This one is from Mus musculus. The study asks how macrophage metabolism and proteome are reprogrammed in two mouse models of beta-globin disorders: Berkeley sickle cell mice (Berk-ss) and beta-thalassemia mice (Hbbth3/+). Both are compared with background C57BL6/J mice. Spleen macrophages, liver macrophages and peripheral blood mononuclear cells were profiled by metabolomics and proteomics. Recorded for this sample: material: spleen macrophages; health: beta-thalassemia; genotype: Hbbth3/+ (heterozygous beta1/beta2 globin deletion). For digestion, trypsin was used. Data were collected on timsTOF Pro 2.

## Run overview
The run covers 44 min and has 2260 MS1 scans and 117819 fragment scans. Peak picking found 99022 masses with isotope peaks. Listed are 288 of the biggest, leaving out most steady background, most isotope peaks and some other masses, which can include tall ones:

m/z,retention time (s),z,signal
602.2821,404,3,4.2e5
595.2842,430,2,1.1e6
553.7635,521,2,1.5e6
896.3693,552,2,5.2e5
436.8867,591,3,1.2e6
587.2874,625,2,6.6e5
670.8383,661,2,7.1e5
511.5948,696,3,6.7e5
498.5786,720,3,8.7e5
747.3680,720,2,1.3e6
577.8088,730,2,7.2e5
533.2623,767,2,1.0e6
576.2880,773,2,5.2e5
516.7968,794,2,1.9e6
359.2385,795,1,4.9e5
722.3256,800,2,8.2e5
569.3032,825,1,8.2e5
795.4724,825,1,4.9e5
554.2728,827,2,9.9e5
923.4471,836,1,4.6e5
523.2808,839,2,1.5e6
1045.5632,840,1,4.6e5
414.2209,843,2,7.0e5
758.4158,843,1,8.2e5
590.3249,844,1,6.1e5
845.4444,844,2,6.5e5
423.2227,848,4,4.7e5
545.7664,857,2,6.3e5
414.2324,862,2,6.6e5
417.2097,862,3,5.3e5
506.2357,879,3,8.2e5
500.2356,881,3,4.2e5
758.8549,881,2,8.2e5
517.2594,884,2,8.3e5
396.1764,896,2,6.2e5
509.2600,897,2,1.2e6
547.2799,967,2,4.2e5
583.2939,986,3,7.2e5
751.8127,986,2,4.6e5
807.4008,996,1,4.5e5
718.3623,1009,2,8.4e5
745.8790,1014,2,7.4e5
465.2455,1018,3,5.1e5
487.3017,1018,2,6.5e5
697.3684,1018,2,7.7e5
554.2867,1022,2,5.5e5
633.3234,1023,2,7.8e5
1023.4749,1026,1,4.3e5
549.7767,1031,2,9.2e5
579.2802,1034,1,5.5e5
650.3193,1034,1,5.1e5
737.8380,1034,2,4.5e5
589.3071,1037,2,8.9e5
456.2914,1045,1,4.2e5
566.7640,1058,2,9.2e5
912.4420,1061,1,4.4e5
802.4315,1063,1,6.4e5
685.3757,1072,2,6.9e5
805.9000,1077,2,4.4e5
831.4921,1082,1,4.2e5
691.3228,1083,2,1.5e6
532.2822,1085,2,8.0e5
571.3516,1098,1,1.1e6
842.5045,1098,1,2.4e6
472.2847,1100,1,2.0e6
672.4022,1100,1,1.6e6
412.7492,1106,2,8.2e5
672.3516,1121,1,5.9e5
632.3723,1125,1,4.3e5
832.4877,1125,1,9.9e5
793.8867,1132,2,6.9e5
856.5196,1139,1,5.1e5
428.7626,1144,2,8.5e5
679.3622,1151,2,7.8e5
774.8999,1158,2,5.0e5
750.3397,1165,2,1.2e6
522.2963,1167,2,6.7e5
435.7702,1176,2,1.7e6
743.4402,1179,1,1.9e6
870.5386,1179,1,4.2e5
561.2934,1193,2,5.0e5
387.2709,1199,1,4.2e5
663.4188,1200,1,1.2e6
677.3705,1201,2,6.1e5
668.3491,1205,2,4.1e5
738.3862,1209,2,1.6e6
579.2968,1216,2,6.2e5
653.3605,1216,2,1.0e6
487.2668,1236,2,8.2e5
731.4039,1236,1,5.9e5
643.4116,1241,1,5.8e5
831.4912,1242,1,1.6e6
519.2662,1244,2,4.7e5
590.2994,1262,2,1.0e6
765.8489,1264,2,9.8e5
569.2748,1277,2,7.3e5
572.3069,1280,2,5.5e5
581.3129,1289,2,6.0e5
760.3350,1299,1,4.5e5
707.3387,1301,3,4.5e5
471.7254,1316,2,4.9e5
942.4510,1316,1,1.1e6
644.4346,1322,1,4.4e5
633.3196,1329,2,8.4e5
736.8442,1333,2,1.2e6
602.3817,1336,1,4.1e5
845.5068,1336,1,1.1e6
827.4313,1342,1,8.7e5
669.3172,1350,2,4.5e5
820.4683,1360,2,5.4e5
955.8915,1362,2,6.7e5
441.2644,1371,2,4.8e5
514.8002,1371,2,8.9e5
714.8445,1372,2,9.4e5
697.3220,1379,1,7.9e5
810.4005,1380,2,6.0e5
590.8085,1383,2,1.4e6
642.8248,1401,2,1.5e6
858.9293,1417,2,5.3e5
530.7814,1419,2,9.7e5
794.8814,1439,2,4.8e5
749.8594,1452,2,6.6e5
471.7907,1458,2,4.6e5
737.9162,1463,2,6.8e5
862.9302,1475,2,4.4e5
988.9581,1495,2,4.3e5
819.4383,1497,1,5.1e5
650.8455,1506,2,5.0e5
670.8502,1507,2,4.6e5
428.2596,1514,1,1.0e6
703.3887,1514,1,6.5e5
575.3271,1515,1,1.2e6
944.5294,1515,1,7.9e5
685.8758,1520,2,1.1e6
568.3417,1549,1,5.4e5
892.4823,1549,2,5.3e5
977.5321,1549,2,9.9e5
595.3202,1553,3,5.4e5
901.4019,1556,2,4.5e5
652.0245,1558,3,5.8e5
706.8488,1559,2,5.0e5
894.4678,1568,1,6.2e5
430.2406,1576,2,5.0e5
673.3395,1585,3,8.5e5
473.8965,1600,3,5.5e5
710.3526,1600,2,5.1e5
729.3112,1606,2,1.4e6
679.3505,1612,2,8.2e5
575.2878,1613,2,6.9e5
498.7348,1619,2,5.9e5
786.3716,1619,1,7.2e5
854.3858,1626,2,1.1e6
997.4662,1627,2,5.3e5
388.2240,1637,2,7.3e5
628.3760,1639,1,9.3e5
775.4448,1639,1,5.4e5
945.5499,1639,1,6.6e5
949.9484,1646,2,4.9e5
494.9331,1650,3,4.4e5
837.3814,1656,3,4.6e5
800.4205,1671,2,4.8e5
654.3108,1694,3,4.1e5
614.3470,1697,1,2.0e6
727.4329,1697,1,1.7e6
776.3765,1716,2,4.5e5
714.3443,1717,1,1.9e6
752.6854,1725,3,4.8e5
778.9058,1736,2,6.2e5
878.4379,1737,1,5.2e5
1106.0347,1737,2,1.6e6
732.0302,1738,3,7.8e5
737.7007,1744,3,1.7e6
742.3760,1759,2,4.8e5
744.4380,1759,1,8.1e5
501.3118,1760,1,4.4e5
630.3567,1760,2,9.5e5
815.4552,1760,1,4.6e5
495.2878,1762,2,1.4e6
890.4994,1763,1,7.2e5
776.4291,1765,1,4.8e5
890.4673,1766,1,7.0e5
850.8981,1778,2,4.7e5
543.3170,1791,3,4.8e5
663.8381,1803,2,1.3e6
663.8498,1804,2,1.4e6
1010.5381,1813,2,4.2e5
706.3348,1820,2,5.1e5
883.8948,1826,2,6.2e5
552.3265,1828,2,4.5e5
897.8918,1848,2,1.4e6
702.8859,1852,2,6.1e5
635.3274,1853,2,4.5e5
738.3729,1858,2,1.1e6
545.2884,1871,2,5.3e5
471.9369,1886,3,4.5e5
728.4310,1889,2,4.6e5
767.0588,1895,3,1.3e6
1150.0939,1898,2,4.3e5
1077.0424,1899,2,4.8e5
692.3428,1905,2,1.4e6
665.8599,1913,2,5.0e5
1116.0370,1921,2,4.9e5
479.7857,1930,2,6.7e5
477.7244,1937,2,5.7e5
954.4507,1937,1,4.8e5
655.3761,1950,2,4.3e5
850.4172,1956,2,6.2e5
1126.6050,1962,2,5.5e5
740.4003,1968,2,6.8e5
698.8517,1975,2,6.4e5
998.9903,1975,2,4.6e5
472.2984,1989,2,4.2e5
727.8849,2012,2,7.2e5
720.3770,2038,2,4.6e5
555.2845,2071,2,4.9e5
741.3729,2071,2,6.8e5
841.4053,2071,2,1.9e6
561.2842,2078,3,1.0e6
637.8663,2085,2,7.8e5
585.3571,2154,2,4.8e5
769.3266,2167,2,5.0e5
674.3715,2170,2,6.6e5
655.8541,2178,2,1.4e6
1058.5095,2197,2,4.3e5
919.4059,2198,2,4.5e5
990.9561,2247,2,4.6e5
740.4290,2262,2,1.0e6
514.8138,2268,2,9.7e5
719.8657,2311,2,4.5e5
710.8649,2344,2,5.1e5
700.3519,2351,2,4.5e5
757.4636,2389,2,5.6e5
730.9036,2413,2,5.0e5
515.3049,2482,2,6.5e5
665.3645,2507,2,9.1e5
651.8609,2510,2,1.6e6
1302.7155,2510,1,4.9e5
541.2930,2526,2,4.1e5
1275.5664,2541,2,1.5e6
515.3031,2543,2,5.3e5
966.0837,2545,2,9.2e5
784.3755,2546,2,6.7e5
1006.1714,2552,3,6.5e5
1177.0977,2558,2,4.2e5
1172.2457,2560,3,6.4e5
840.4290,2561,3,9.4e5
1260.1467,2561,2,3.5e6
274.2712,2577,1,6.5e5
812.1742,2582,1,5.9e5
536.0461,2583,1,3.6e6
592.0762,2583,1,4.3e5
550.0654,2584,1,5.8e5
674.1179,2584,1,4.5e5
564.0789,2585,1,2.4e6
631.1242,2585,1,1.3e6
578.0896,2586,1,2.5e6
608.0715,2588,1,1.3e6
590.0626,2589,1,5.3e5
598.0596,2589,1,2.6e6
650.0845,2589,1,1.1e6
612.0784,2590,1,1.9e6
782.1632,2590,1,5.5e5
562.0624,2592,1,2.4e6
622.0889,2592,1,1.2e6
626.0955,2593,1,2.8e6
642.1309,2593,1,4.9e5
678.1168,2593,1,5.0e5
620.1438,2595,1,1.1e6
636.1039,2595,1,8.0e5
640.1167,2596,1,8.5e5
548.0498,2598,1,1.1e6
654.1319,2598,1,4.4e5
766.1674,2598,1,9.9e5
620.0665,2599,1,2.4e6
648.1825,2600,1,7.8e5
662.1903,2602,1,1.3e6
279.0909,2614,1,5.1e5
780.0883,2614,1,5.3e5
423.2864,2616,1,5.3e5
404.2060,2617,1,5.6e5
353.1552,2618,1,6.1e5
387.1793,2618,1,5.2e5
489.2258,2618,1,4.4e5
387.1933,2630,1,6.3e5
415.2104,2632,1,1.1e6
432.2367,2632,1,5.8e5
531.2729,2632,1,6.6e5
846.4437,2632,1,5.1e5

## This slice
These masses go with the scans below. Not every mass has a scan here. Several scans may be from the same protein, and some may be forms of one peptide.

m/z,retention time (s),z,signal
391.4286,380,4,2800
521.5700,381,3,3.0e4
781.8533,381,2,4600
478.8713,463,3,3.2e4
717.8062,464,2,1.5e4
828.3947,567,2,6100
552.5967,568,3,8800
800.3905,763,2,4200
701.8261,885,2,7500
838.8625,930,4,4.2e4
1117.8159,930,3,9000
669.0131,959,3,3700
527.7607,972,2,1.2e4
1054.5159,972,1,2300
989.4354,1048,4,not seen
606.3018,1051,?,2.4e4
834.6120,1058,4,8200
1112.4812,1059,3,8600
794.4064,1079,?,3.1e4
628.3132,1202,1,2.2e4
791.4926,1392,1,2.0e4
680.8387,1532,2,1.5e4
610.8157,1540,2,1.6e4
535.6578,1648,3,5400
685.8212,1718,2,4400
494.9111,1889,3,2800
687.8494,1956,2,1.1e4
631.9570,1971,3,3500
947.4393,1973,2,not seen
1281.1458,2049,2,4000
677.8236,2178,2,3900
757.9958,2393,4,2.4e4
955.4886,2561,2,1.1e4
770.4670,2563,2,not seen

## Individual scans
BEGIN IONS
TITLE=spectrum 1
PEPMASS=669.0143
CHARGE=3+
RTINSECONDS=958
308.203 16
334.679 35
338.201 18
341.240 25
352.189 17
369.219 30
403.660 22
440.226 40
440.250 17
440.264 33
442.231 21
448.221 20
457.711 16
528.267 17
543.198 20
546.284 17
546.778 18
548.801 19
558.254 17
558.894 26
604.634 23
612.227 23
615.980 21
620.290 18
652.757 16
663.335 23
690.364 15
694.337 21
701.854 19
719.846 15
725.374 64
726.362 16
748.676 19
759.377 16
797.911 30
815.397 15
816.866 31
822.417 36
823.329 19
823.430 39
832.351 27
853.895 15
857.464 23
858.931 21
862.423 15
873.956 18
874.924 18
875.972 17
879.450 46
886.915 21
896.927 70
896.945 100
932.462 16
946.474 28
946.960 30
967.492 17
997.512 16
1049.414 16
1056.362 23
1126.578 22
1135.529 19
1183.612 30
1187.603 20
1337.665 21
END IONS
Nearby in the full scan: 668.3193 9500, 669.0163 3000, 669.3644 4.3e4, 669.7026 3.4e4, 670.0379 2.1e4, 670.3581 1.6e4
Fragment assignments:
m/z 369.219: y3 +PPR
m/z 440.264: y4 +A
m/z 334.679: y6²⁺ +PM
m/z 725.374: y7 +G
m/z 822.417: y8 +P
m/z 879.450: y9 +G
m/z 440.226: y9²⁺
m/z 896.945: y18²⁺
m/z 946.474: y19²⁺ +V
m/z 1126.578: b11
m/z 1183.612: b12 +G
m/z 1337.665: b14 +PG
m/z 862.423: y9-NH3
m/z 858.931: b18-NH3²⁺
m/z 663.335: prec-NH3³⁺
Leading candidate: IVAERPGTNSTGPGPMAPPR
Confidence: probable, 90%
Runners-up: none

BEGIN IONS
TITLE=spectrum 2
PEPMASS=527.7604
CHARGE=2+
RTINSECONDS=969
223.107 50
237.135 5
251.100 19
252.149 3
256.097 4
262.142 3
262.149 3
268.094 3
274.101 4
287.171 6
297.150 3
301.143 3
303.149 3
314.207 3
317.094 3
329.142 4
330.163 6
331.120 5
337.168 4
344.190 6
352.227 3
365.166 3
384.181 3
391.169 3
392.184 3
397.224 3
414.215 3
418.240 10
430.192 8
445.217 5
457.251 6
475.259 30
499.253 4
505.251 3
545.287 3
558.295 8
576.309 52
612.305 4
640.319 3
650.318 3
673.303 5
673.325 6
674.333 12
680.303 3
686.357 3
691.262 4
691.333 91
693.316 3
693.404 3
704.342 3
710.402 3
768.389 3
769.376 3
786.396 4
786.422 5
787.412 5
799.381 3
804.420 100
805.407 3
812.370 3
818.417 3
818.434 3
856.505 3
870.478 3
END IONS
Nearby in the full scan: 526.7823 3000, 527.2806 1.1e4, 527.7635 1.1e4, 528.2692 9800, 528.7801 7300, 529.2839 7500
Fragment assignments:
m/z 262.149: y2 +SR
m/z 418.240: y4 +GV
m/z 475.259: y5 +G
m/z 576.309: y6 +T
m/z 691.333: y7 +D
m/z 804.420: y8 +L
m/z 251.100: b2 +SY
m/z 344.190: y3-NH3
m/z 457.251: y5-H2O
m/z 558.295: y6-H2O
m/z 673.325: y7-H2O
m/z 337.168: y7-H2O²⁺
m/z 786.396: y8-H2O
m/z 223.107: a2
m/z 274.101: internal DTG
m/z 330.163: internal LDT
m/z 331.120: internal DTGG
Leading candidate: SYLDTGGVSR
Confidence: confident, 99%
Runners-up: none

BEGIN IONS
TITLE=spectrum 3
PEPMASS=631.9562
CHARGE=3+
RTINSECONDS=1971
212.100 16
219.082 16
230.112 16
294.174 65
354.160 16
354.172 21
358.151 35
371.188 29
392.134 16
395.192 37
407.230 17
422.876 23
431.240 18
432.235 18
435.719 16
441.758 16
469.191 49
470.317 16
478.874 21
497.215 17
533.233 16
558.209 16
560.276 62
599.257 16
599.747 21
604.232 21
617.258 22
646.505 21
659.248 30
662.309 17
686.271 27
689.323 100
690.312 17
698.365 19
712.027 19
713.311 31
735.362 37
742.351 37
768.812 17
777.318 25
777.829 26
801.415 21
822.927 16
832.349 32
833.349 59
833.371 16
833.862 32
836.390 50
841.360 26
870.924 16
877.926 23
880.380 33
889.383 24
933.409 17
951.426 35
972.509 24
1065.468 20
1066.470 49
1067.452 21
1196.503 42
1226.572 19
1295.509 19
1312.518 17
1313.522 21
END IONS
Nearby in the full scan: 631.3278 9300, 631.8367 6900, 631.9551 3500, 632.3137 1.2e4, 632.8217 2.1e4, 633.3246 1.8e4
Fragment assignments:
m/z 431.240: y3 +HFK
m/z 560.276: y4 +E
m/z 689.323: y5 +E
m/z 836.390: y6 +F
m/z 951.426: y7 +D
m/z 1065.468: y8 +N
m/z 533.233: y8²⁺
m/z 1196.503: y9 +M
m/z 777.318: y12²⁺ +ELD
m/z 841.360: y13²⁺ +Q
m/z 698.365: b6
m/z 933.409: y7-H2O
m/z 768.812: y12-NH3²⁺
m/z 832.349: y13-H2O²⁺
m/z 889.383: y14-NH3²⁺
Leading candidate: VLQELDMNDFEEHFK
Confidence: confident, 99%
Runners-up: none

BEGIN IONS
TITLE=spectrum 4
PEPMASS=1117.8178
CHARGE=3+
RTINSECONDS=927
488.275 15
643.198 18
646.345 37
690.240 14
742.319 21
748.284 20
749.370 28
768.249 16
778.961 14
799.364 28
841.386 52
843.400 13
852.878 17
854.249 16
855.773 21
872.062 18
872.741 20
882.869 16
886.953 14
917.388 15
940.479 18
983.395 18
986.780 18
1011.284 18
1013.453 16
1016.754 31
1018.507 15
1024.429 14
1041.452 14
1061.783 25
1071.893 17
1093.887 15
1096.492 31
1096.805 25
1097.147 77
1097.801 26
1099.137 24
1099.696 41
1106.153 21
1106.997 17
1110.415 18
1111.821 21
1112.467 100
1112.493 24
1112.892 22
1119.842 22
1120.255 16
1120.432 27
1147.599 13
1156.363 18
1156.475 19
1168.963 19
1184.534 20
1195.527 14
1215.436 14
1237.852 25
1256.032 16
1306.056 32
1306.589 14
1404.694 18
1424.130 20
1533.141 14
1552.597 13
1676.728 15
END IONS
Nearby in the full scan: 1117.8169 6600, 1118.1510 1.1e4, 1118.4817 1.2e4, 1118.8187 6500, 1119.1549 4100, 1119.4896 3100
Fragment assignments:
m/z 488.275: y4
m/z 646.345: y6 +AS
m/z 1256.032: y23²⁺
m/z 742.319: b7
m/z 841.386: b8 +V
m/z 1041.452: b10 +AE
m/z 917.388: b17²⁺
m/z 1111.821: prec-H2O³⁺
Leading candidate: TAM[+15.9949]STPHVAEPAENEHDEQDENGAEASAELR
Confidence: possible, 60%
Runners-up: none

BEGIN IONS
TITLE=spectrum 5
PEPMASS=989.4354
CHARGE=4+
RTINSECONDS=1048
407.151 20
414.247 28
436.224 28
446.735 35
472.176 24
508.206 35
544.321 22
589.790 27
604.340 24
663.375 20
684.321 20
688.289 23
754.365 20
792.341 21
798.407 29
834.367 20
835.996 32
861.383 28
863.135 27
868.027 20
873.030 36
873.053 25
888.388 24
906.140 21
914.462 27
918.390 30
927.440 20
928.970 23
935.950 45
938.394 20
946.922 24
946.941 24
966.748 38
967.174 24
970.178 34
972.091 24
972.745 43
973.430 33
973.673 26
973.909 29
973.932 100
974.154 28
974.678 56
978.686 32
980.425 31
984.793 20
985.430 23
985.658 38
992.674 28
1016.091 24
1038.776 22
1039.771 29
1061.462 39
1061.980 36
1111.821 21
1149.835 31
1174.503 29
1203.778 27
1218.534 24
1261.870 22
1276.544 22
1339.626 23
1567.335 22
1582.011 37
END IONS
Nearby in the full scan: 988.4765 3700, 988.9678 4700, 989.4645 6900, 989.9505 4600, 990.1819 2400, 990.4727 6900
Fragment assignments:
m/z 436.224: y4
m/z 589.790: y11²⁺
m/z 1061.462: y20²⁺
m/z 873.030: y24³⁺
m/z 972.091: y27³⁺ +PAE
m/z 1038.776: y29³⁺ +AE
m/z 1149.835: y32³⁺ +PHV
m/z 508.206: b5
m/z 835.996: b23³⁺
m/z 1111.821: b31³⁺
m/z 973.430: prec-CH4SO⁴⁺
m/z 973.673: prec-CH4SO⁴⁺ isotope
m/z 973.932: prec-CH4SO⁴⁺ 2nd isotope
Leading candidate: TAM[+15.9949]STPHVAEPAENEHDEQDENGAEASAELRADAM[+15.9949]AK
Confidence: probable, 90%
Runners-up: none

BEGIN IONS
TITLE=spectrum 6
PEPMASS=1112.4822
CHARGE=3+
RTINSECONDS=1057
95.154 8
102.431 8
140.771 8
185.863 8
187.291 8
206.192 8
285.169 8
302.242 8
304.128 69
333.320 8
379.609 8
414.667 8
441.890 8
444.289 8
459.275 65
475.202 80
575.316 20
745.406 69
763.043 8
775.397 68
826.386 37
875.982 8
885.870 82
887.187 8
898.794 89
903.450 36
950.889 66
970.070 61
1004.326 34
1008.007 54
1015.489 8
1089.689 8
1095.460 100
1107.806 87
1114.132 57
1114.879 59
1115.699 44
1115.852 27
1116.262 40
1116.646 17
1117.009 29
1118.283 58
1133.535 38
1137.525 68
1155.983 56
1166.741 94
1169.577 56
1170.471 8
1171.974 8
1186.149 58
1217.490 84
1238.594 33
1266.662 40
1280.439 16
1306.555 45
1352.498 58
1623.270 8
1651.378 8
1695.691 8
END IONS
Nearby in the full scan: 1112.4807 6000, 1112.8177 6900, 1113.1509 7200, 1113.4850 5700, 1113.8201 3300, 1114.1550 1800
Fragment assignments:
m/z 575.316: y5
m/z 775.397: y7 +EA
m/z 903.450: y9 +GA
m/z 885.870: y16²⁺
m/z 1155.983: y21²⁺
m/z 304.128: b3 +TAM
m/z 1095.460: b20²⁺
Leading candidate: TAMSTPHVAEPAENEHDEQDENGAEASAELR
Confidence: possible, 60%
Runners-up: none

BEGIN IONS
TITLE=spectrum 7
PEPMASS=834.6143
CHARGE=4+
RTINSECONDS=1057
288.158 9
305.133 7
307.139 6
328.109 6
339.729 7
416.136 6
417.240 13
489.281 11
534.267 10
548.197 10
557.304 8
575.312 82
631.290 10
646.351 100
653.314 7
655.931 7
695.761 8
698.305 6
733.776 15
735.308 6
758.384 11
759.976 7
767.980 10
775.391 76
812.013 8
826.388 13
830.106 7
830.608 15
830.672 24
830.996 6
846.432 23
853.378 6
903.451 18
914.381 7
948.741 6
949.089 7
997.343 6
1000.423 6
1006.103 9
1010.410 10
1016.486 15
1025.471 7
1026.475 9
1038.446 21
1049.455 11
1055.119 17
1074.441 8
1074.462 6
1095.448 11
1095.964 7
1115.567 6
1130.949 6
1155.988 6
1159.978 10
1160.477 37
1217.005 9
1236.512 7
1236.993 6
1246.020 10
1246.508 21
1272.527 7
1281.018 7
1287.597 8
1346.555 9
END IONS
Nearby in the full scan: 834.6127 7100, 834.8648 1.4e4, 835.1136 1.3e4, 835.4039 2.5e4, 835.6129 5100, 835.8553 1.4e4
Fragment assignments:
m/z 417.240: y3 +ELR
m/z 575.312: y5 +SA
m/z 288.158: y5²⁺
m/z 646.351: y6 +A
m/z 775.391: y7 +E
m/z 846.432: y8 +A
m/z 903.451: y9 +G
m/z 631.290: y12²⁺ +DEN
m/z 1155.988: y21²⁺
m/z 948.741: y26³⁺
m/z 1055.119: y29³⁺ +MST
m/z 1025.471: b10
m/z 1095.448: b20²⁺
m/z 1159.978: b21²⁺ +E
m/z 1217.005: b22²⁺ +N
m/z 830.672: b23³⁺ +G
m/z 1281.018: b24²⁺ +A
m/z 557.304: y5-H2O
m/z 1236.512: b23-H2O²⁺
m/z 1236.993: b23-NH3²⁺
m/z 1272.527: b24-NH3²⁺
m/z 830.106: prec-H2O⁴⁺
m/z 534.267: internal PHVAE
m/z 1026.475: b10 isotope
Leading candidate: TAMSTPHVAEPAENEHDEQDENGAEASAELR
Confidence: probable, 90%
Runners-up: none

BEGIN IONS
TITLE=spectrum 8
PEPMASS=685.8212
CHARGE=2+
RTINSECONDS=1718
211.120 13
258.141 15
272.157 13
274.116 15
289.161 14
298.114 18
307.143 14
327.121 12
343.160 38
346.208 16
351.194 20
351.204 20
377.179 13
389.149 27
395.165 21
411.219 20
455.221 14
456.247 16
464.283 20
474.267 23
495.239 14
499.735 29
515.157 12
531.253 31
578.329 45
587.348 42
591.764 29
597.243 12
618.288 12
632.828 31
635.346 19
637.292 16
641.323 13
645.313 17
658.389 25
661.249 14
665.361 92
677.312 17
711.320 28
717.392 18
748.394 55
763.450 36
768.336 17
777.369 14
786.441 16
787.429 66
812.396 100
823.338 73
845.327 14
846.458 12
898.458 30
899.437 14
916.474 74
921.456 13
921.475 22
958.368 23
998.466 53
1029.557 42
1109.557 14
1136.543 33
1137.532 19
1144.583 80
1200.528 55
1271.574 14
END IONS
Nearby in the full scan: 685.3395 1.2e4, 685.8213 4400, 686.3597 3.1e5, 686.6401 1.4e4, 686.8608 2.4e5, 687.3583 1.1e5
Fragment assignments:
m/z 351.204: y3 +GFK
m/z 464.283: y4 +L
m/z 578.329: y5 +N
m/z 665.361: y6 +S
m/z 812.396: y7 +M[+15.9949]
m/z 998.466: y8 +W
m/z 499.735: y8²⁺
m/z 1200.528: y10 +SD
m/z 1271.574: y11 +A
m/z 258.141: b3 +VAS
m/z 748.394: y7-CH4SO
m/z 591.764: y10-H2O²⁺
m/z 677.312: prec-NH3²⁺
Leading candidate: VASDWM[+15.9949]SNLGFK
Confidence: confident, 99%
Runners-up: none
Probably mixed in: LNDLEEALQQAK (2+), giving b3 343.160, y3 346.208, b4 456.247, y4 474.267, y5 587.348, y6 658.389, y7 787.429, y8 916.474, y9 1029.557, y10 1144.583

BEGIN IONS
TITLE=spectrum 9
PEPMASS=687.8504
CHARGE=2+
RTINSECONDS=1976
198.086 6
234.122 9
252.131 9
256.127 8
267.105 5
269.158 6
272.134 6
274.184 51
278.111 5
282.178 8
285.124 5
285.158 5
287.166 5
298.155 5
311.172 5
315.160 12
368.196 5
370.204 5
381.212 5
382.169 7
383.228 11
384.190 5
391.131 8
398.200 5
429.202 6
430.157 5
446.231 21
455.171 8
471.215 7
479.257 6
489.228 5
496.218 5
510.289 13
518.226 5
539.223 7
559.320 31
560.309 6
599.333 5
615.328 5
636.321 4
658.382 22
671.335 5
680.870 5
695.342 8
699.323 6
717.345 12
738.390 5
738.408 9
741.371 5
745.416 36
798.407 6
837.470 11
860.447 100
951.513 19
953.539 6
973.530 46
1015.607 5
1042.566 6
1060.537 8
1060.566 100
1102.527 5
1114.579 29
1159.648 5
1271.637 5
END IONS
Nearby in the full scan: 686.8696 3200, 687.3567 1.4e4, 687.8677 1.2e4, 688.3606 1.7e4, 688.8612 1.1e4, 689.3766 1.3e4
Fragment assignments:
m/z 274.184: y2 +VR
m/z 446.231: y4 +GD
m/z 559.320: y5 +L
m/z 658.382: y6 +V
m/z 745.416: y7 +S
m/z 860.447: y8 +D
m/z 973.530: y9 +L
m/z 1060.566: y10 +S
m/z 1159.648: y11 +V
m/z 315.160: b4
m/z 717.345: b8
m/z 429.202: y4-NH3
m/z 1042.566: y10-H2O
m/z 615.328: y12-NH3²⁺
m/z 198.086: b3-H2O
m/z 384.190: b5-H2O
m/z 699.323: b8-H2O
m/z 798.407: b9-H2O
Leading candidate: AGSVSLDSVLGDVR
Confidence: probable, 90%
Runners-up: none
Probably mixed in: NFYNVDISYLK (2+), giving y4 510.289, b4 539.223, y7 837.470, y8 951.513, y9 1114.579

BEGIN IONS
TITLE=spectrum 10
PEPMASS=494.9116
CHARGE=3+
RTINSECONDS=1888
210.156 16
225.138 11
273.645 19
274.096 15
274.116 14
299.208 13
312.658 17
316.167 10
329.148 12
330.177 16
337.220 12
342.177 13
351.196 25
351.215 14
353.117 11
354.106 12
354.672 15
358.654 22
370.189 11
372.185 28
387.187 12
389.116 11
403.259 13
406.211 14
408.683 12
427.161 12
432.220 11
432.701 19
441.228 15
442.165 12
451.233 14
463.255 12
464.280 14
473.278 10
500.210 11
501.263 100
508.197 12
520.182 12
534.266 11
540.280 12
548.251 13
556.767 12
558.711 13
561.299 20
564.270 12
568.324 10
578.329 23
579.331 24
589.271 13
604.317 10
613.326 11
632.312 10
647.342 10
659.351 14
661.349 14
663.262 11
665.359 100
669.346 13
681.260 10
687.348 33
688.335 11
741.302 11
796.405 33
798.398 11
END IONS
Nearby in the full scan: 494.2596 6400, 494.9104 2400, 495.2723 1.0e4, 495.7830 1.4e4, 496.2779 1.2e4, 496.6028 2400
Relative to scan 8, this peptide measures about 112.09 Da heavier. The peaks in common include that scan's y3, y4, y5 and y6.
Fragment assignments:
m/z 351.196: y3 +GFK
m/z 464.280: y4 +L
m/z 578.329: y5 +N
m/z 665.359: y6 +S
m/z 796.405: y7 +M
m/z 299.208: b3 +KVA
m/z 501.263: b5 +SD
m/z 687.348: b6 +W
m/z 561.299: y5-NH3
m/z 647.342: y6-H2O
m/z 669.346: b6-H2O
m/z 659.351: a6
m/z 372.185: internal SNLG
m/z 432.220: internal NLGF
m/z 520.182: internal SDWM
Leading candidate: KVASDWMSNLGFK
Confidence: confident, 99%
Runners-up: none

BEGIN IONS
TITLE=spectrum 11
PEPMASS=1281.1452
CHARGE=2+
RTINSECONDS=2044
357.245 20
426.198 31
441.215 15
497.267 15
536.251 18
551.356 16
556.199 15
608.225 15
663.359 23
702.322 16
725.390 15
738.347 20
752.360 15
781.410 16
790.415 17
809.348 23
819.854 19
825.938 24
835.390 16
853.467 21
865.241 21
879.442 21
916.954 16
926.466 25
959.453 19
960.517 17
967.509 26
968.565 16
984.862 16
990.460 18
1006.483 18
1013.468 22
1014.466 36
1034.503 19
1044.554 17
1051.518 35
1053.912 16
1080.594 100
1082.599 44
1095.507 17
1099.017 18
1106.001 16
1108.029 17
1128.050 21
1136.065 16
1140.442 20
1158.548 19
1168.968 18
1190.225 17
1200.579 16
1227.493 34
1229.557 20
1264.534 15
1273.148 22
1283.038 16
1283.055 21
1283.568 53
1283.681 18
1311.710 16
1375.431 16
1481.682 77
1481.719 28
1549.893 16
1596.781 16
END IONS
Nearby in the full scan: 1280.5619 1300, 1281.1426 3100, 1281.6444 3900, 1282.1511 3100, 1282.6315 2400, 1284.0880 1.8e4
Fragment assignments:
m/z 1013.468: y10
m/z 1481.682: y16
m/z 426.198: b5
m/z 725.390: b8 +VSI
m/z 967.509: b10 +EI
m/z 1080.594: b11 +L
Leading candidate: GPGDVVSIEILPGAAATPSGDDAQAPR
Confidence: possible, 60%
Runners-up: none

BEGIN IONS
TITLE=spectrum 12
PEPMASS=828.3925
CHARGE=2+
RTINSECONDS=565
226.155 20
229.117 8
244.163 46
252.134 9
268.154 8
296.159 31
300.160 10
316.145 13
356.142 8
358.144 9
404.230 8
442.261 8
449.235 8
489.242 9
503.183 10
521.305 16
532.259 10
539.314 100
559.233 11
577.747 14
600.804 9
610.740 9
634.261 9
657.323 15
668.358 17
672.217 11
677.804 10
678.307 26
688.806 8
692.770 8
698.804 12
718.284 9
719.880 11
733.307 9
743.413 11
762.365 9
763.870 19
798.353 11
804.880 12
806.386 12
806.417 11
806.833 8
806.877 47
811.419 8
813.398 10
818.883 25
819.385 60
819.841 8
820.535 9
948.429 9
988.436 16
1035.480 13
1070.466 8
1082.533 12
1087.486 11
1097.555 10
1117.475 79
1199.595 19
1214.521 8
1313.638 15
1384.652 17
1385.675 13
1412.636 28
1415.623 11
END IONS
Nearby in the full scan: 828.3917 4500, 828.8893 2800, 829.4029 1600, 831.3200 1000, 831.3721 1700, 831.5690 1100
Fragment assignments:
m/z 244.163: y2 +PK
m/z 442.261: y4 +PT
m/z 539.314: y5 +P
m/z 668.358: y6 +E
m/z 1097.555: y10
m/z 1313.638: y12 +DT
m/z 657.323: y12²⁺
m/z 1384.652: y13 +A
m/z 763.870: y15²⁺ +AA
m/z 559.233: b6
m/z 988.436: b10
m/z 1117.475: b11 +E
m/z 1214.521: b12 +P
m/z 1412.636: b14 +PT
m/z 226.155: y2-H2O
m/z 521.305: y5-H2O
m/z 819.385: prec-H2O²⁺
m/z 296.159: internal PPT
m/z 356.142: internal EEP
Leading candidate: EAAADTSGREEPPTPK
Confidence: confident, 99%
Runners-up: none

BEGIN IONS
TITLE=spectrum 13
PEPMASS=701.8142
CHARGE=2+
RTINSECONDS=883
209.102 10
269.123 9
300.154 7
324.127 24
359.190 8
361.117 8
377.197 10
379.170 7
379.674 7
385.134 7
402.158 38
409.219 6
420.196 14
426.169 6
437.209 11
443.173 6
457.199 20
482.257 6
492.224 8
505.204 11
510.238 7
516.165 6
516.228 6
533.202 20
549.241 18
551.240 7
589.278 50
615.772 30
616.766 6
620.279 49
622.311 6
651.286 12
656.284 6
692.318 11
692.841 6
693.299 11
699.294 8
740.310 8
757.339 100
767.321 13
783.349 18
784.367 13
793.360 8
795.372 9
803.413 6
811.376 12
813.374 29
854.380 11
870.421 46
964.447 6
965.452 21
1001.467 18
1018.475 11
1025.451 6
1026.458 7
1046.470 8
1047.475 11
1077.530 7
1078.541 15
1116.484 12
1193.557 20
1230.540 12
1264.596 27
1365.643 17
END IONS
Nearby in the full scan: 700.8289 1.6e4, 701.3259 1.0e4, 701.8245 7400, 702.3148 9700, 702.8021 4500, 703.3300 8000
Fragment assignments:
m/z 420.196: y3 +NMR
m/z 549.241: y4 +E
m/z 620.279: y5 +A
m/z 757.339: y6 +H
m/z 379.170: y6²⁺
m/z 870.421: y7 +I
m/z 1001.467: y8 +M
m/z 1116.484: y9 +D
m/z 1230.540: y10 +N
m/z 615.772: y10²⁺
m/z 651.286: y11²⁺ +A
m/z 402.158: b4
m/z 533.202: b5 +M
m/z 783.349: b7 +IH
m/z 854.380: b8 +A
m/z 492.224: b9²⁺ +E
m/z 740.310: y6-NH3
m/z 269.123: b3-H2O
m/z 385.134: b4-NH3
m/z 505.204: a5
m/z 693.299: prec-NH3²⁺
m/z 209.102: internal HA
m/z 361.117: internal NDM
Leading candidate: TANDMIHAENMR
Confidence: confident, 99%
Runners-up: none

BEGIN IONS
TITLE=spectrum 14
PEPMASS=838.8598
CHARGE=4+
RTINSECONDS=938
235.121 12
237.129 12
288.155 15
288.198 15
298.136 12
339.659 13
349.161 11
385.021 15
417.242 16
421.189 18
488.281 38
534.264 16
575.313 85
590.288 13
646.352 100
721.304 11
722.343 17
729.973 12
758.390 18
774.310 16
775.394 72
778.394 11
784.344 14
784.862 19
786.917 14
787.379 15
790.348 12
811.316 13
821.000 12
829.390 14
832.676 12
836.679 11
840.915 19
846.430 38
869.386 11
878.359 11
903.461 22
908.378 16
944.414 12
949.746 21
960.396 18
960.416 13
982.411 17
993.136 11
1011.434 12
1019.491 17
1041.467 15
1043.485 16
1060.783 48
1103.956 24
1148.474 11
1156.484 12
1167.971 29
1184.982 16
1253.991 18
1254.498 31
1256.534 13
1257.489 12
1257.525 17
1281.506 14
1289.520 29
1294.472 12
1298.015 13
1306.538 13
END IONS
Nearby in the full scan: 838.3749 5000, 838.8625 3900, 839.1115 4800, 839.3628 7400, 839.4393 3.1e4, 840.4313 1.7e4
Fragment assignments:
m/z 288.198: y2 +LR
m/z 417.242: y3 +E
m/z 488.281: y4 +A
m/z 575.313: y5 +S
m/z 646.352: y6 +A
m/z 775.394: y7 +E
m/z 846.430: y8 +A
m/z 903.461: y9 +G
m/z 1156.484: y21²⁺
m/z 1256.534: y23²⁺ +AE
m/z 1060.783: y29³⁺
m/z 421.189: b8²⁺
m/z 1041.467: b10 +AE
m/z 982.411: b18²⁺
m/z 1103.956: b20²⁺ +QD
m/z 1253.991: b23²⁺ +ENG
m/z 1289.520: b24²⁺ +A
m/z 829.390: y8-NH3
m/z 235.121: internal PH
m/z 534.264: internal PHVAE
m/z 1254.498: b23²⁺ isotope
Leading candidate: TAM[+15.9949]STPHVAEPAEN[+0.9840]EHDEQDENGAEASAELR
Confidence: possible, 45%
Runners-up: TAM[+15.9949]STPHVAEPAENEHDEQDEN[+0.9840]GAEASAELR [unlikely, 25%]; TAM[+15.9949]STPHVAEPAENEHDEQ[+0.9840]DENGAEASAELR [unlikely, 5%]
Same sequence; the site is what is uncertain.

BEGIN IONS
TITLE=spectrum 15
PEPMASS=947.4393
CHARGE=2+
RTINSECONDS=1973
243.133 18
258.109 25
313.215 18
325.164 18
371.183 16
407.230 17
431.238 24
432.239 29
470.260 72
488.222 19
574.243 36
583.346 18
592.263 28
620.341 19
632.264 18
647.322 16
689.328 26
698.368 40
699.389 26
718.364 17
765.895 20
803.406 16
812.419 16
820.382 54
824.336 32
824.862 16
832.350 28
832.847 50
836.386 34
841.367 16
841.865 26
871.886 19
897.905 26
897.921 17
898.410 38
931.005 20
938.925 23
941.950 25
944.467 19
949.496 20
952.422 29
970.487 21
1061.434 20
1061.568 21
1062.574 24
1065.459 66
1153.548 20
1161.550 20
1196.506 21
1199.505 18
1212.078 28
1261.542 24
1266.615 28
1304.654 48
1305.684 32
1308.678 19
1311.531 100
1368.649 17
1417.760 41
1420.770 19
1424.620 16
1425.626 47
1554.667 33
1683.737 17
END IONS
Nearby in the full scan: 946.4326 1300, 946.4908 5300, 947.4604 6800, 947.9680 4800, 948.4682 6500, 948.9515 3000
The same neutral mass as scan 3, at another charge and at about the same time. Shared peaks include scan 3's b6, y3, y5, y6, y8, y9 and y13²⁺.
Fragment assignments:
m/z 431.238: y3 +HFK
m/z 689.328: y5 +EE
m/z 836.386: y6 +F
m/z 1065.459: y8 +ND
m/z 1196.506: y9 +M
m/z 1311.531: y10 +D
m/z 1424.620: y11 +L
m/z 841.367: y13²⁺ +QE
m/z 897.905: y14²⁺ +L
m/z 470.260: b4
m/z 583.346: b5 +L
m/z 698.368: b6 +D
m/z 832.350: y13-H2O²⁺
m/z 832.847: y13-NH3²⁺
m/z 938.925: prec-NH3²⁺
m/z 841.865: y13²⁺ isotope
m/z 898.410: y14²⁺ isotope
Leading candidate: VLQELDMNDFEEHFK
Confidence: confident, 99%
Runners-up: none

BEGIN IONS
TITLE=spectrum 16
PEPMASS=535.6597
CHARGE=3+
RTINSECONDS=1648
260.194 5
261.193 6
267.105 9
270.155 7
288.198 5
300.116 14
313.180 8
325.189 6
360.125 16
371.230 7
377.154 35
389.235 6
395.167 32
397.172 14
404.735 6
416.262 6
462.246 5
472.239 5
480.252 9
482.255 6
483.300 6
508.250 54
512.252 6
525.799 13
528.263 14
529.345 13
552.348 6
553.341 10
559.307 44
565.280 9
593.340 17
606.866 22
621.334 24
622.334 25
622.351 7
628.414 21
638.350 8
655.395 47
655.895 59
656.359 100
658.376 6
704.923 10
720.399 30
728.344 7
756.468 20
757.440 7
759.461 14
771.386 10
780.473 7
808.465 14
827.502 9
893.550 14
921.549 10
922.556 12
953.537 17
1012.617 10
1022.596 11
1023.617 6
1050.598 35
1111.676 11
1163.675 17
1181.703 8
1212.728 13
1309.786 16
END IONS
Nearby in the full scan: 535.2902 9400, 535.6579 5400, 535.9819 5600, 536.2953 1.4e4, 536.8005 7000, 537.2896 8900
Fragment assignments:
m/z 260.194: y2 +LK
m/z 389.235: y3 +E
m/z 757.440: y7
m/z 1012.617: y9 +VR
m/z 1111.676: y10 +V
m/z 1212.728: y11 +T
m/z 606.866: y11²⁺
m/z 1309.786: y12 +P
m/z 655.395: y12²⁺
m/z 704.923: y13²⁺ +V
m/z 371.230: y3-H2O
m/z 416.262: b8-NH3²⁺
m/z 655.895: y12²⁺ isotope
Leading candidate: VPVPTVVRPSALELK
Confidence: confident, 99%
Runners-up: none
Probably mixed in: HEQILVLDPPSDLK (3+), giving b2 267.105, b3 395.167, b4 508.250, y5 559.307, b5 621.334, y6 656.359, b6 720.399, y7 771.386

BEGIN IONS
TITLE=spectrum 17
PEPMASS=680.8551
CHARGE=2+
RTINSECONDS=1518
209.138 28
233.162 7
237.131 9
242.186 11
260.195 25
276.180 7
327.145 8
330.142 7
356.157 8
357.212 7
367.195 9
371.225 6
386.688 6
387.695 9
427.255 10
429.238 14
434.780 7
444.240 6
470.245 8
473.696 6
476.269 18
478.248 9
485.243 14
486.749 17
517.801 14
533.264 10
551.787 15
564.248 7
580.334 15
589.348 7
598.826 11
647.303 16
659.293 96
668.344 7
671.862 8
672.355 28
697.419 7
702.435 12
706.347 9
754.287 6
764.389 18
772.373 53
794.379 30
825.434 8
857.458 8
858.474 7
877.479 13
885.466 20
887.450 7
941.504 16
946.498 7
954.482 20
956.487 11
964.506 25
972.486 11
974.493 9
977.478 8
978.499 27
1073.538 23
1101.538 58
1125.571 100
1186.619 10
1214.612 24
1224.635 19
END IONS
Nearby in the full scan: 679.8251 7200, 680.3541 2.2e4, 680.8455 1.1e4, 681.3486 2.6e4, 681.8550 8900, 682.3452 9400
Fragment assignments:
m/z 260.195: y2 +LK
m/z 476.269: y4 +SE
m/z 589.348: y5 +I
m/z 702.435: y6 +L
m/z 659.293: b5
m/z 330.142: b5²⁺
m/z 772.373: b6 +L
m/z 386.688: b6²⁺
m/z 885.466: b7 +I
m/z 972.486: b8 +S
m/z 486.749: b8²⁺
m/z 1101.538: b9 +E
m/z 1214.612: b10 +L
m/z 242.186: y2-H2O
m/z 371.225: y3-H2O
m/z 1186.619: y10-H2O
m/z 954.482: b8-H2O
m/z 857.458: a7
m/z 1073.538: a9
m/z 671.862: prec-H2O²⁺
m/z 672.355: prec-NH3²⁺
Leading candidate: RQQMDLISELK
Confidence: probable, 90%
Runners-up: none
Probably mixed in: HVFAIFNTEQR (2+), giving b2 237.131, y4 533.264, y5 647.303, y6 794.379, y8 978.499, y10 1224.635

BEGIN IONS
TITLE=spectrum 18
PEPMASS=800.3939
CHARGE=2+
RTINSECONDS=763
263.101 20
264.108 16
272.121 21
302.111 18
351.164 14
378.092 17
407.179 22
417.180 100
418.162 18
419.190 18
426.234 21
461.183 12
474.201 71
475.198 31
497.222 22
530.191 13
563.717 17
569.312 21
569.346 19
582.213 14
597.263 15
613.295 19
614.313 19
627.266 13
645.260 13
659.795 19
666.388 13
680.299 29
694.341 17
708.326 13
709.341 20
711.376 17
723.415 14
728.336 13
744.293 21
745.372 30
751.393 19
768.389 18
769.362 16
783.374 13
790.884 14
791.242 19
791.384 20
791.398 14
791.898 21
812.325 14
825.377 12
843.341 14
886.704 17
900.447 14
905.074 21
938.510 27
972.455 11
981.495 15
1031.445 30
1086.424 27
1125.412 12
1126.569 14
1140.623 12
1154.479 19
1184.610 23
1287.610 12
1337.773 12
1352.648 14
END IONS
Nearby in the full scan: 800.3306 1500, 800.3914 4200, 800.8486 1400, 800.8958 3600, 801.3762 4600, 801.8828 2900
Relative to scan 1, this peptide measures about 405.25 Da lighter. Recurring here: scan 1's b11. Moved by the same mass: that scan's y8 to 417.180 (y4 here), y9 to 474.201 (y5 here).
Fragment assignments:
m/z 263.101: y2 +PM[+15.9949]
m/z 417.180: y4 +PG
m/z 474.201: y5 +G
m/z 1031.445: y11
m/z 569.346: b5
m/z 666.388: b6 +P
m/z 723.415: b7 +G
m/z 938.510: b9 +TN
m/z 1126.569: b11 +ST
m/z 768.389: prec-CH4SO²⁺
m/z 791.384: prec-H2O²⁺
Leading candidate: IVAERPGTNSTGPGPM[+15.9949]
Confidence: possible, 60%
Runners-up: none

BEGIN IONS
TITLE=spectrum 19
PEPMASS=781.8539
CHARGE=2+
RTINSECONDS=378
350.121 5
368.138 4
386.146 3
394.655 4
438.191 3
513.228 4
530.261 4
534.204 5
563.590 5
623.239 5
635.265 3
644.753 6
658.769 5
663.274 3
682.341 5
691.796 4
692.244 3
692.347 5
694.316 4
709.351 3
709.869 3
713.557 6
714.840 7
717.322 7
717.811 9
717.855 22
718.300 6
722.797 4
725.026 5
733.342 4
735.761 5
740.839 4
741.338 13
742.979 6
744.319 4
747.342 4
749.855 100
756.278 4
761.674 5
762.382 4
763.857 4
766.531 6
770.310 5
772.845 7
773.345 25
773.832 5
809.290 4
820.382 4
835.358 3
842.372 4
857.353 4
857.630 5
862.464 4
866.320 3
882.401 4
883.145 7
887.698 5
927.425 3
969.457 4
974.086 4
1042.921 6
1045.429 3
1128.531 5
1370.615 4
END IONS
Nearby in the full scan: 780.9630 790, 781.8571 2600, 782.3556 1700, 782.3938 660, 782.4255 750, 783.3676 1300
Fragment assignments:
m/z 773.345: y6
m/z 717.811: y12²⁺
m/z 530.261: b5
m/z 927.425: b8 +M[+15.9949]IH
m/z 969.457: y8-CH4SO
m/z 658.769: y11-NH3²⁺
m/z 1370.615: y12-CH4SO
m/z 513.228: b5-NH3
m/z 749.855: prec-CH4SO²⁺
m/z 772.845: prec-H2O²⁺
Leading candidate: KTANDM[+15.9949]IHAENM[+15.9949]R
Confidence: probable, 90%
Runners-up: none

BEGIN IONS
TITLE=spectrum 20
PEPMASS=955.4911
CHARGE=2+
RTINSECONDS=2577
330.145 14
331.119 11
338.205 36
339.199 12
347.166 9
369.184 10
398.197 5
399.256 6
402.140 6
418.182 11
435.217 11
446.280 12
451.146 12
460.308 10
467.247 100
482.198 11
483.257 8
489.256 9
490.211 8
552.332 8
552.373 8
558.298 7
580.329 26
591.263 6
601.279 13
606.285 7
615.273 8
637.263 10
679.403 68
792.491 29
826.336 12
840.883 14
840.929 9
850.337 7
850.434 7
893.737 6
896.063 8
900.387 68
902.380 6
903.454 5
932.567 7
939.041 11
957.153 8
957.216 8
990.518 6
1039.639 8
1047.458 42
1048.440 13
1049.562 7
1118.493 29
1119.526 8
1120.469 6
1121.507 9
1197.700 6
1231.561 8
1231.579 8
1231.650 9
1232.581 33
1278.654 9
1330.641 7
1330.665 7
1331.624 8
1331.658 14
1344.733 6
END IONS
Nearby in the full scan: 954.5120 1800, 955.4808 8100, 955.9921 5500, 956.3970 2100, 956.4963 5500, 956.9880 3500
Fragment assignments:
m/z 435.217: y4
m/z 900.387: y8
m/z 1047.458: y9 +F
m/z 1118.493: y10 +A
m/z 1231.579: y11 +L
m/z 1330.641: y12 +V
m/z 338.205: b3 +[-17.0265]-QIL
m/z 467.247: b4 +E
m/z 580.329: b5 +I
m/z 679.403: b6 +V
m/z 792.491: b7 +L
m/z 1344.733: b12
m/z 826.336: y7-NH3
Leading candidate: [-17.0265]-QILEIVLAFGNYMNSSK
Confidence: confident, 99%
Runners-up: none

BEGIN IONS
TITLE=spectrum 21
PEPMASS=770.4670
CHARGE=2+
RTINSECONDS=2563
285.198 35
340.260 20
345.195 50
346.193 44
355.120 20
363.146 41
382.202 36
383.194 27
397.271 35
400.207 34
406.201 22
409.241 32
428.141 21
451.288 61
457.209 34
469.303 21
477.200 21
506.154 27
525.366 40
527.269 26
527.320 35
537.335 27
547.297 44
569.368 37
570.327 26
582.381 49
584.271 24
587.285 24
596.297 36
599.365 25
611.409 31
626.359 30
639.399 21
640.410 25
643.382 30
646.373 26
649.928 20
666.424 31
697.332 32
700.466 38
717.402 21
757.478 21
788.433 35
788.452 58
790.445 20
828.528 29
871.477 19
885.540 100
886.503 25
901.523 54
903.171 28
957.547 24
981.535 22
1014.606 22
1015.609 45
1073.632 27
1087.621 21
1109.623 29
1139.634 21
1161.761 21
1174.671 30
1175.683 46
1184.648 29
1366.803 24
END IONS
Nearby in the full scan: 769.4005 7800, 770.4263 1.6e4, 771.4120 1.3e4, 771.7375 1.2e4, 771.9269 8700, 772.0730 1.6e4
Fragment assignments:
m/z 547.297: y4
m/z 646.373: y5 +V
m/z 717.402: y6 +A
m/z 788.452: y7 +A
m/z 901.523: y8 +L
m/z 1014.606: y9 +L
m/z 397.271: b4
m/z 639.399: b6 +EL
m/z 611.409: a6
Leading candidate: ALVLELLAAVC[+57.0215]LVR
Confidence: probable, 90%
Runners-up: none

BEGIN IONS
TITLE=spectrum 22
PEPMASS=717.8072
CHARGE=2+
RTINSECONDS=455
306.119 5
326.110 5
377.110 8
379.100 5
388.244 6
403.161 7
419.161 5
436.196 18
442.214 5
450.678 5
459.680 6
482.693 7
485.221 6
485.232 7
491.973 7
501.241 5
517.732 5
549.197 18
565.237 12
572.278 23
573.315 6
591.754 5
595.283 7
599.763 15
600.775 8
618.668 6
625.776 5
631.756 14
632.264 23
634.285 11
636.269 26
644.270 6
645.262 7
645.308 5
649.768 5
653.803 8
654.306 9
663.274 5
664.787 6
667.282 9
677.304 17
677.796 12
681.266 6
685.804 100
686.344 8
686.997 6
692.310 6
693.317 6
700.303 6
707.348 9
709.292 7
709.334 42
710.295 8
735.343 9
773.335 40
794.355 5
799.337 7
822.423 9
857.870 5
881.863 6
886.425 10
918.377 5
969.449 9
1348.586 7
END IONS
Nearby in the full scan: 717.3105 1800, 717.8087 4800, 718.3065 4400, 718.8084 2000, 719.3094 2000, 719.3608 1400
Fragment assignments:
m/z 436.196: y3 +NM[+15.9949]R
m/z 565.237: y4 +E
m/z 636.269: y5 +A
m/z 773.335: y6 +H
m/z 886.425: y7 +I
m/z 631.756: y10²⁺ +NDM[+15.9949]
m/z 667.282: y11²⁺ +A
m/z 549.197: b5
m/z 799.337: b7 +IH
m/z 501.241: y4-CH4SO
m/z 572.278: y5-CH4SO
m/z 709.334: y6-CH4SO
m/z 822.423: y7-CH4SO
m/z 969.449: y8-CH4SO
m/z 599.763: y10-CH4SO²⁺
m/z 644.270: b6-H2O
m/z 645.262: b6-NH3
m/z 735.343: b7-CH4SO
m/z 685.804: prec-CH4SO²⁺
m/z 709.292: prec-NH3²⁺
m/z 377.110: internal NDM[+15.9949]
Leading candidate: TANDM[+15.9949]IHAENM[+15.9949]R
Confidence: confident, 99%
Runners-up: none

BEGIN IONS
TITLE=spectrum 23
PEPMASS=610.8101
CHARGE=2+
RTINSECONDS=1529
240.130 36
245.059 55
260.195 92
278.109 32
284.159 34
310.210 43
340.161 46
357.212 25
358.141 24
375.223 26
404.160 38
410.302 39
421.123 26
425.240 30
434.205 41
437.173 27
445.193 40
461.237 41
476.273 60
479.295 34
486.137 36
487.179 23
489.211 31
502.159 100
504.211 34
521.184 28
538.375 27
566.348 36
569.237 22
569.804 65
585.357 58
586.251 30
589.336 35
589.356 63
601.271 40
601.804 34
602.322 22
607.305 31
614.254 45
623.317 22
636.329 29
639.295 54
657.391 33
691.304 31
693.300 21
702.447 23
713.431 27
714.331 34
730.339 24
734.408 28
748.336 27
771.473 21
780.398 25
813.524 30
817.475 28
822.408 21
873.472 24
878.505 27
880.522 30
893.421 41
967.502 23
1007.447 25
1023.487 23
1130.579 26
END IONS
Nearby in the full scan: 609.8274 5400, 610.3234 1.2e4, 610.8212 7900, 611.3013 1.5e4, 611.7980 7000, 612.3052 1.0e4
Compared with scan 17, the neutral mass is about 140.09 Da lighter. Recurring here: scan 17's y2, y4, y5 and y6.
Fragment assignments:
m/z 260.195: y2 +LK
m/z 476.273: y4 +SE
m/z 589.356: y5 +I
m/z 702.447: y6 +L
m/z 817.475: y7 +D
m/z 404.160: b3 +QQM[+15.9949]
m/z 340.161: b3-CH4SO
m/z 502.159: b4-NH3
m/z 614.254: b5-H2O
m/z 601.804: prec-H2O²⁺
m/z 504.211: internal QM[+15.9949]DL
Leading candidate: QQM[+15.9949]DLISELK
Confidence: confident, 99%
Runners-up: none

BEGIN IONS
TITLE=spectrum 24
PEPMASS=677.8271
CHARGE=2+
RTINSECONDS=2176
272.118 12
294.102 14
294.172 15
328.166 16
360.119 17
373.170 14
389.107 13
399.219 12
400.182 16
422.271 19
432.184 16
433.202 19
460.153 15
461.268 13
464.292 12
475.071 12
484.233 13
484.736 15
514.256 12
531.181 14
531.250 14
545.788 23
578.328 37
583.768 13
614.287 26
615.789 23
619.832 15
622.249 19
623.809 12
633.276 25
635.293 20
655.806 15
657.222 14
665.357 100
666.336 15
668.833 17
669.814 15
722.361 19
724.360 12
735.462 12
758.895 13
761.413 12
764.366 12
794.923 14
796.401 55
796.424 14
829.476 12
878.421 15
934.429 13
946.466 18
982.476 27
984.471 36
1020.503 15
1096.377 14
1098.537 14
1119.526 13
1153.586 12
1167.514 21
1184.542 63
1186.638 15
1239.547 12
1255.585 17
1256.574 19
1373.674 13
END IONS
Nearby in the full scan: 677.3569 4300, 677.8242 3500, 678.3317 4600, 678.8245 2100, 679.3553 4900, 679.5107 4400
Relative to scan 8, the neutral mass is about 15.99 Da lighter. Shared peaks include that scan's y4, y5 and y6. Moved by the same mass: scan 8's y7 to 796.401, y8 to 982.476, y10 to 1184.542, y11 to 1255.585.
Fragment assignments:
m/z 464.292: y4
m/z 578.328: y5 +N
m/z 665.357: y6 +S
m/z 796.401: y7 +M
m/z 982.476: y8 +W
m/z 1184.542: y10 +SD
m/z 1255.585: y11 +A
m/z 373.170: b4
m/z 1167.514: y10-NH3
m/z 583.768: y10-H2O²⁺
m/z 668.833: prec-H2O²⁺
Leading candidate: VASDWMSNLGFK
Confidence: confident, 99%
Runners-up: none

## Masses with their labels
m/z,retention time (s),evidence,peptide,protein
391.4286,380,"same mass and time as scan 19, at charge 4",KTANDM[+15.9949]IHAENM[+15.9949]R,Msn
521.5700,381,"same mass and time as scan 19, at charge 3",KTANDM[+15.9949]IHAENM[+15.9949]R,Msn
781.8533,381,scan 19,KTANDM[+15.9949]IHAENM[+15.9949]R,Msn
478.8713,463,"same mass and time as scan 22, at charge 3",TANDM[+15.9949]IHAENM[+15.9949]R,Msn
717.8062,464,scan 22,TANDM[+15.9949]IHAENM[+15.9949]R,Msn
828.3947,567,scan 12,EAAADTSGREEPPTPK,Fmnl1
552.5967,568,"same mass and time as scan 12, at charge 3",EAAADTSGREEPPTPK,Fmnl1
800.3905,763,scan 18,IVAERPGTNSTGPGPM[+15.9949] (uncertain),"Trim28, if the peptide is right"
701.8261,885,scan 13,TANDMIHAENMR,Msn
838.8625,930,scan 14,TAM[+15.9949]STPHVAEPAEN[+0.9840]EHDEQDENGAEASAELR (only a guess),"Msn, if the peptide is right"
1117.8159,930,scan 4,TAM[+15.9949]STPHVAEPAENEHDEQDENGAEASAELR (uncertain),"Msn, if the peptide is right"
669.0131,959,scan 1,IVAERPGTNSTGPGPMAPPR,Trim28
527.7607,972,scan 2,SYLDTGGVSR,Fmnl1
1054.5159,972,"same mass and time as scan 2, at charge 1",SYLDTGGVSR,Fmnl1
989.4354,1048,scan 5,TAM[+15.9949]STPHVAEPAENEHDEQDENGAEASAELRADAM[+15.9949]AK,Msn
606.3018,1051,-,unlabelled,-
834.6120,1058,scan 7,TAMSTPHVAEPAENEHDEQDENGAEASAELR,Msn
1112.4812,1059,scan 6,TAMSTPHVAEPAENEHDEQDENGAEASAELR (uncertain),"Msn, if the peptide is right"
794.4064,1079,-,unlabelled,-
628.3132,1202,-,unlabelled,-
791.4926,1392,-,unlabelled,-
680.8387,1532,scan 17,RQQMDLISELK,Fmnl1
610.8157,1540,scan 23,QQM[+15.9949]DLISELK,Fmnl1
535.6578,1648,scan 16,VPVPTVVRPSALELK,Fmnl1
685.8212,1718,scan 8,VASDWM[+15.9949]SNLGFK,Fmnl1
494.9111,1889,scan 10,KVASDWMSNLGFK,Fmnl1
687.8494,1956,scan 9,AGSVSLDSVLGDVR,Fmnl1
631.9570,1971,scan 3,VLQELDMNDFEEHFK,Fmnl1
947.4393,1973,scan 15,VLQELDMNDFEEHFK,Fmnl1
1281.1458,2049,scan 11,GPGDVVSIEILPGAAATPSGDDAQAPR (uncertain),"Fmnl1, if the peptide is right"
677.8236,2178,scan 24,VASDWMSNLGFK,Fmnl1
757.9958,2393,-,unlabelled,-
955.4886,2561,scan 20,[-17.0265]-QILEIVLAFGNYMNSSK,Fmnl1
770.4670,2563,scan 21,ALVLELLAAVC[+57.0215]LVR,Fmnl1 (or a close relative)

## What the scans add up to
- Scans 2, 3, 8, 9, 10, 12, 15, 16, 17, 20, 21, 23 and 24: 11 peptides of Formin-like protein 1 (Fmnl1, Q9JL26). These scans cover residues 89-111, 269-282, 464-478, 663-677, 831-847, 902-915, 1005-1020 and 1027-1037 of its 1094 residues. 1 of the peptides could also come from a close relative. Scan 11 may belong here too.
- Scans 5, 7, 13, 19 and 22: 4 peptides of Moesin (Msn, P26041). These scans cover residues 465-501 and 538-550 of its 577 residues. Scans 4, 6 and 14 may belong here too.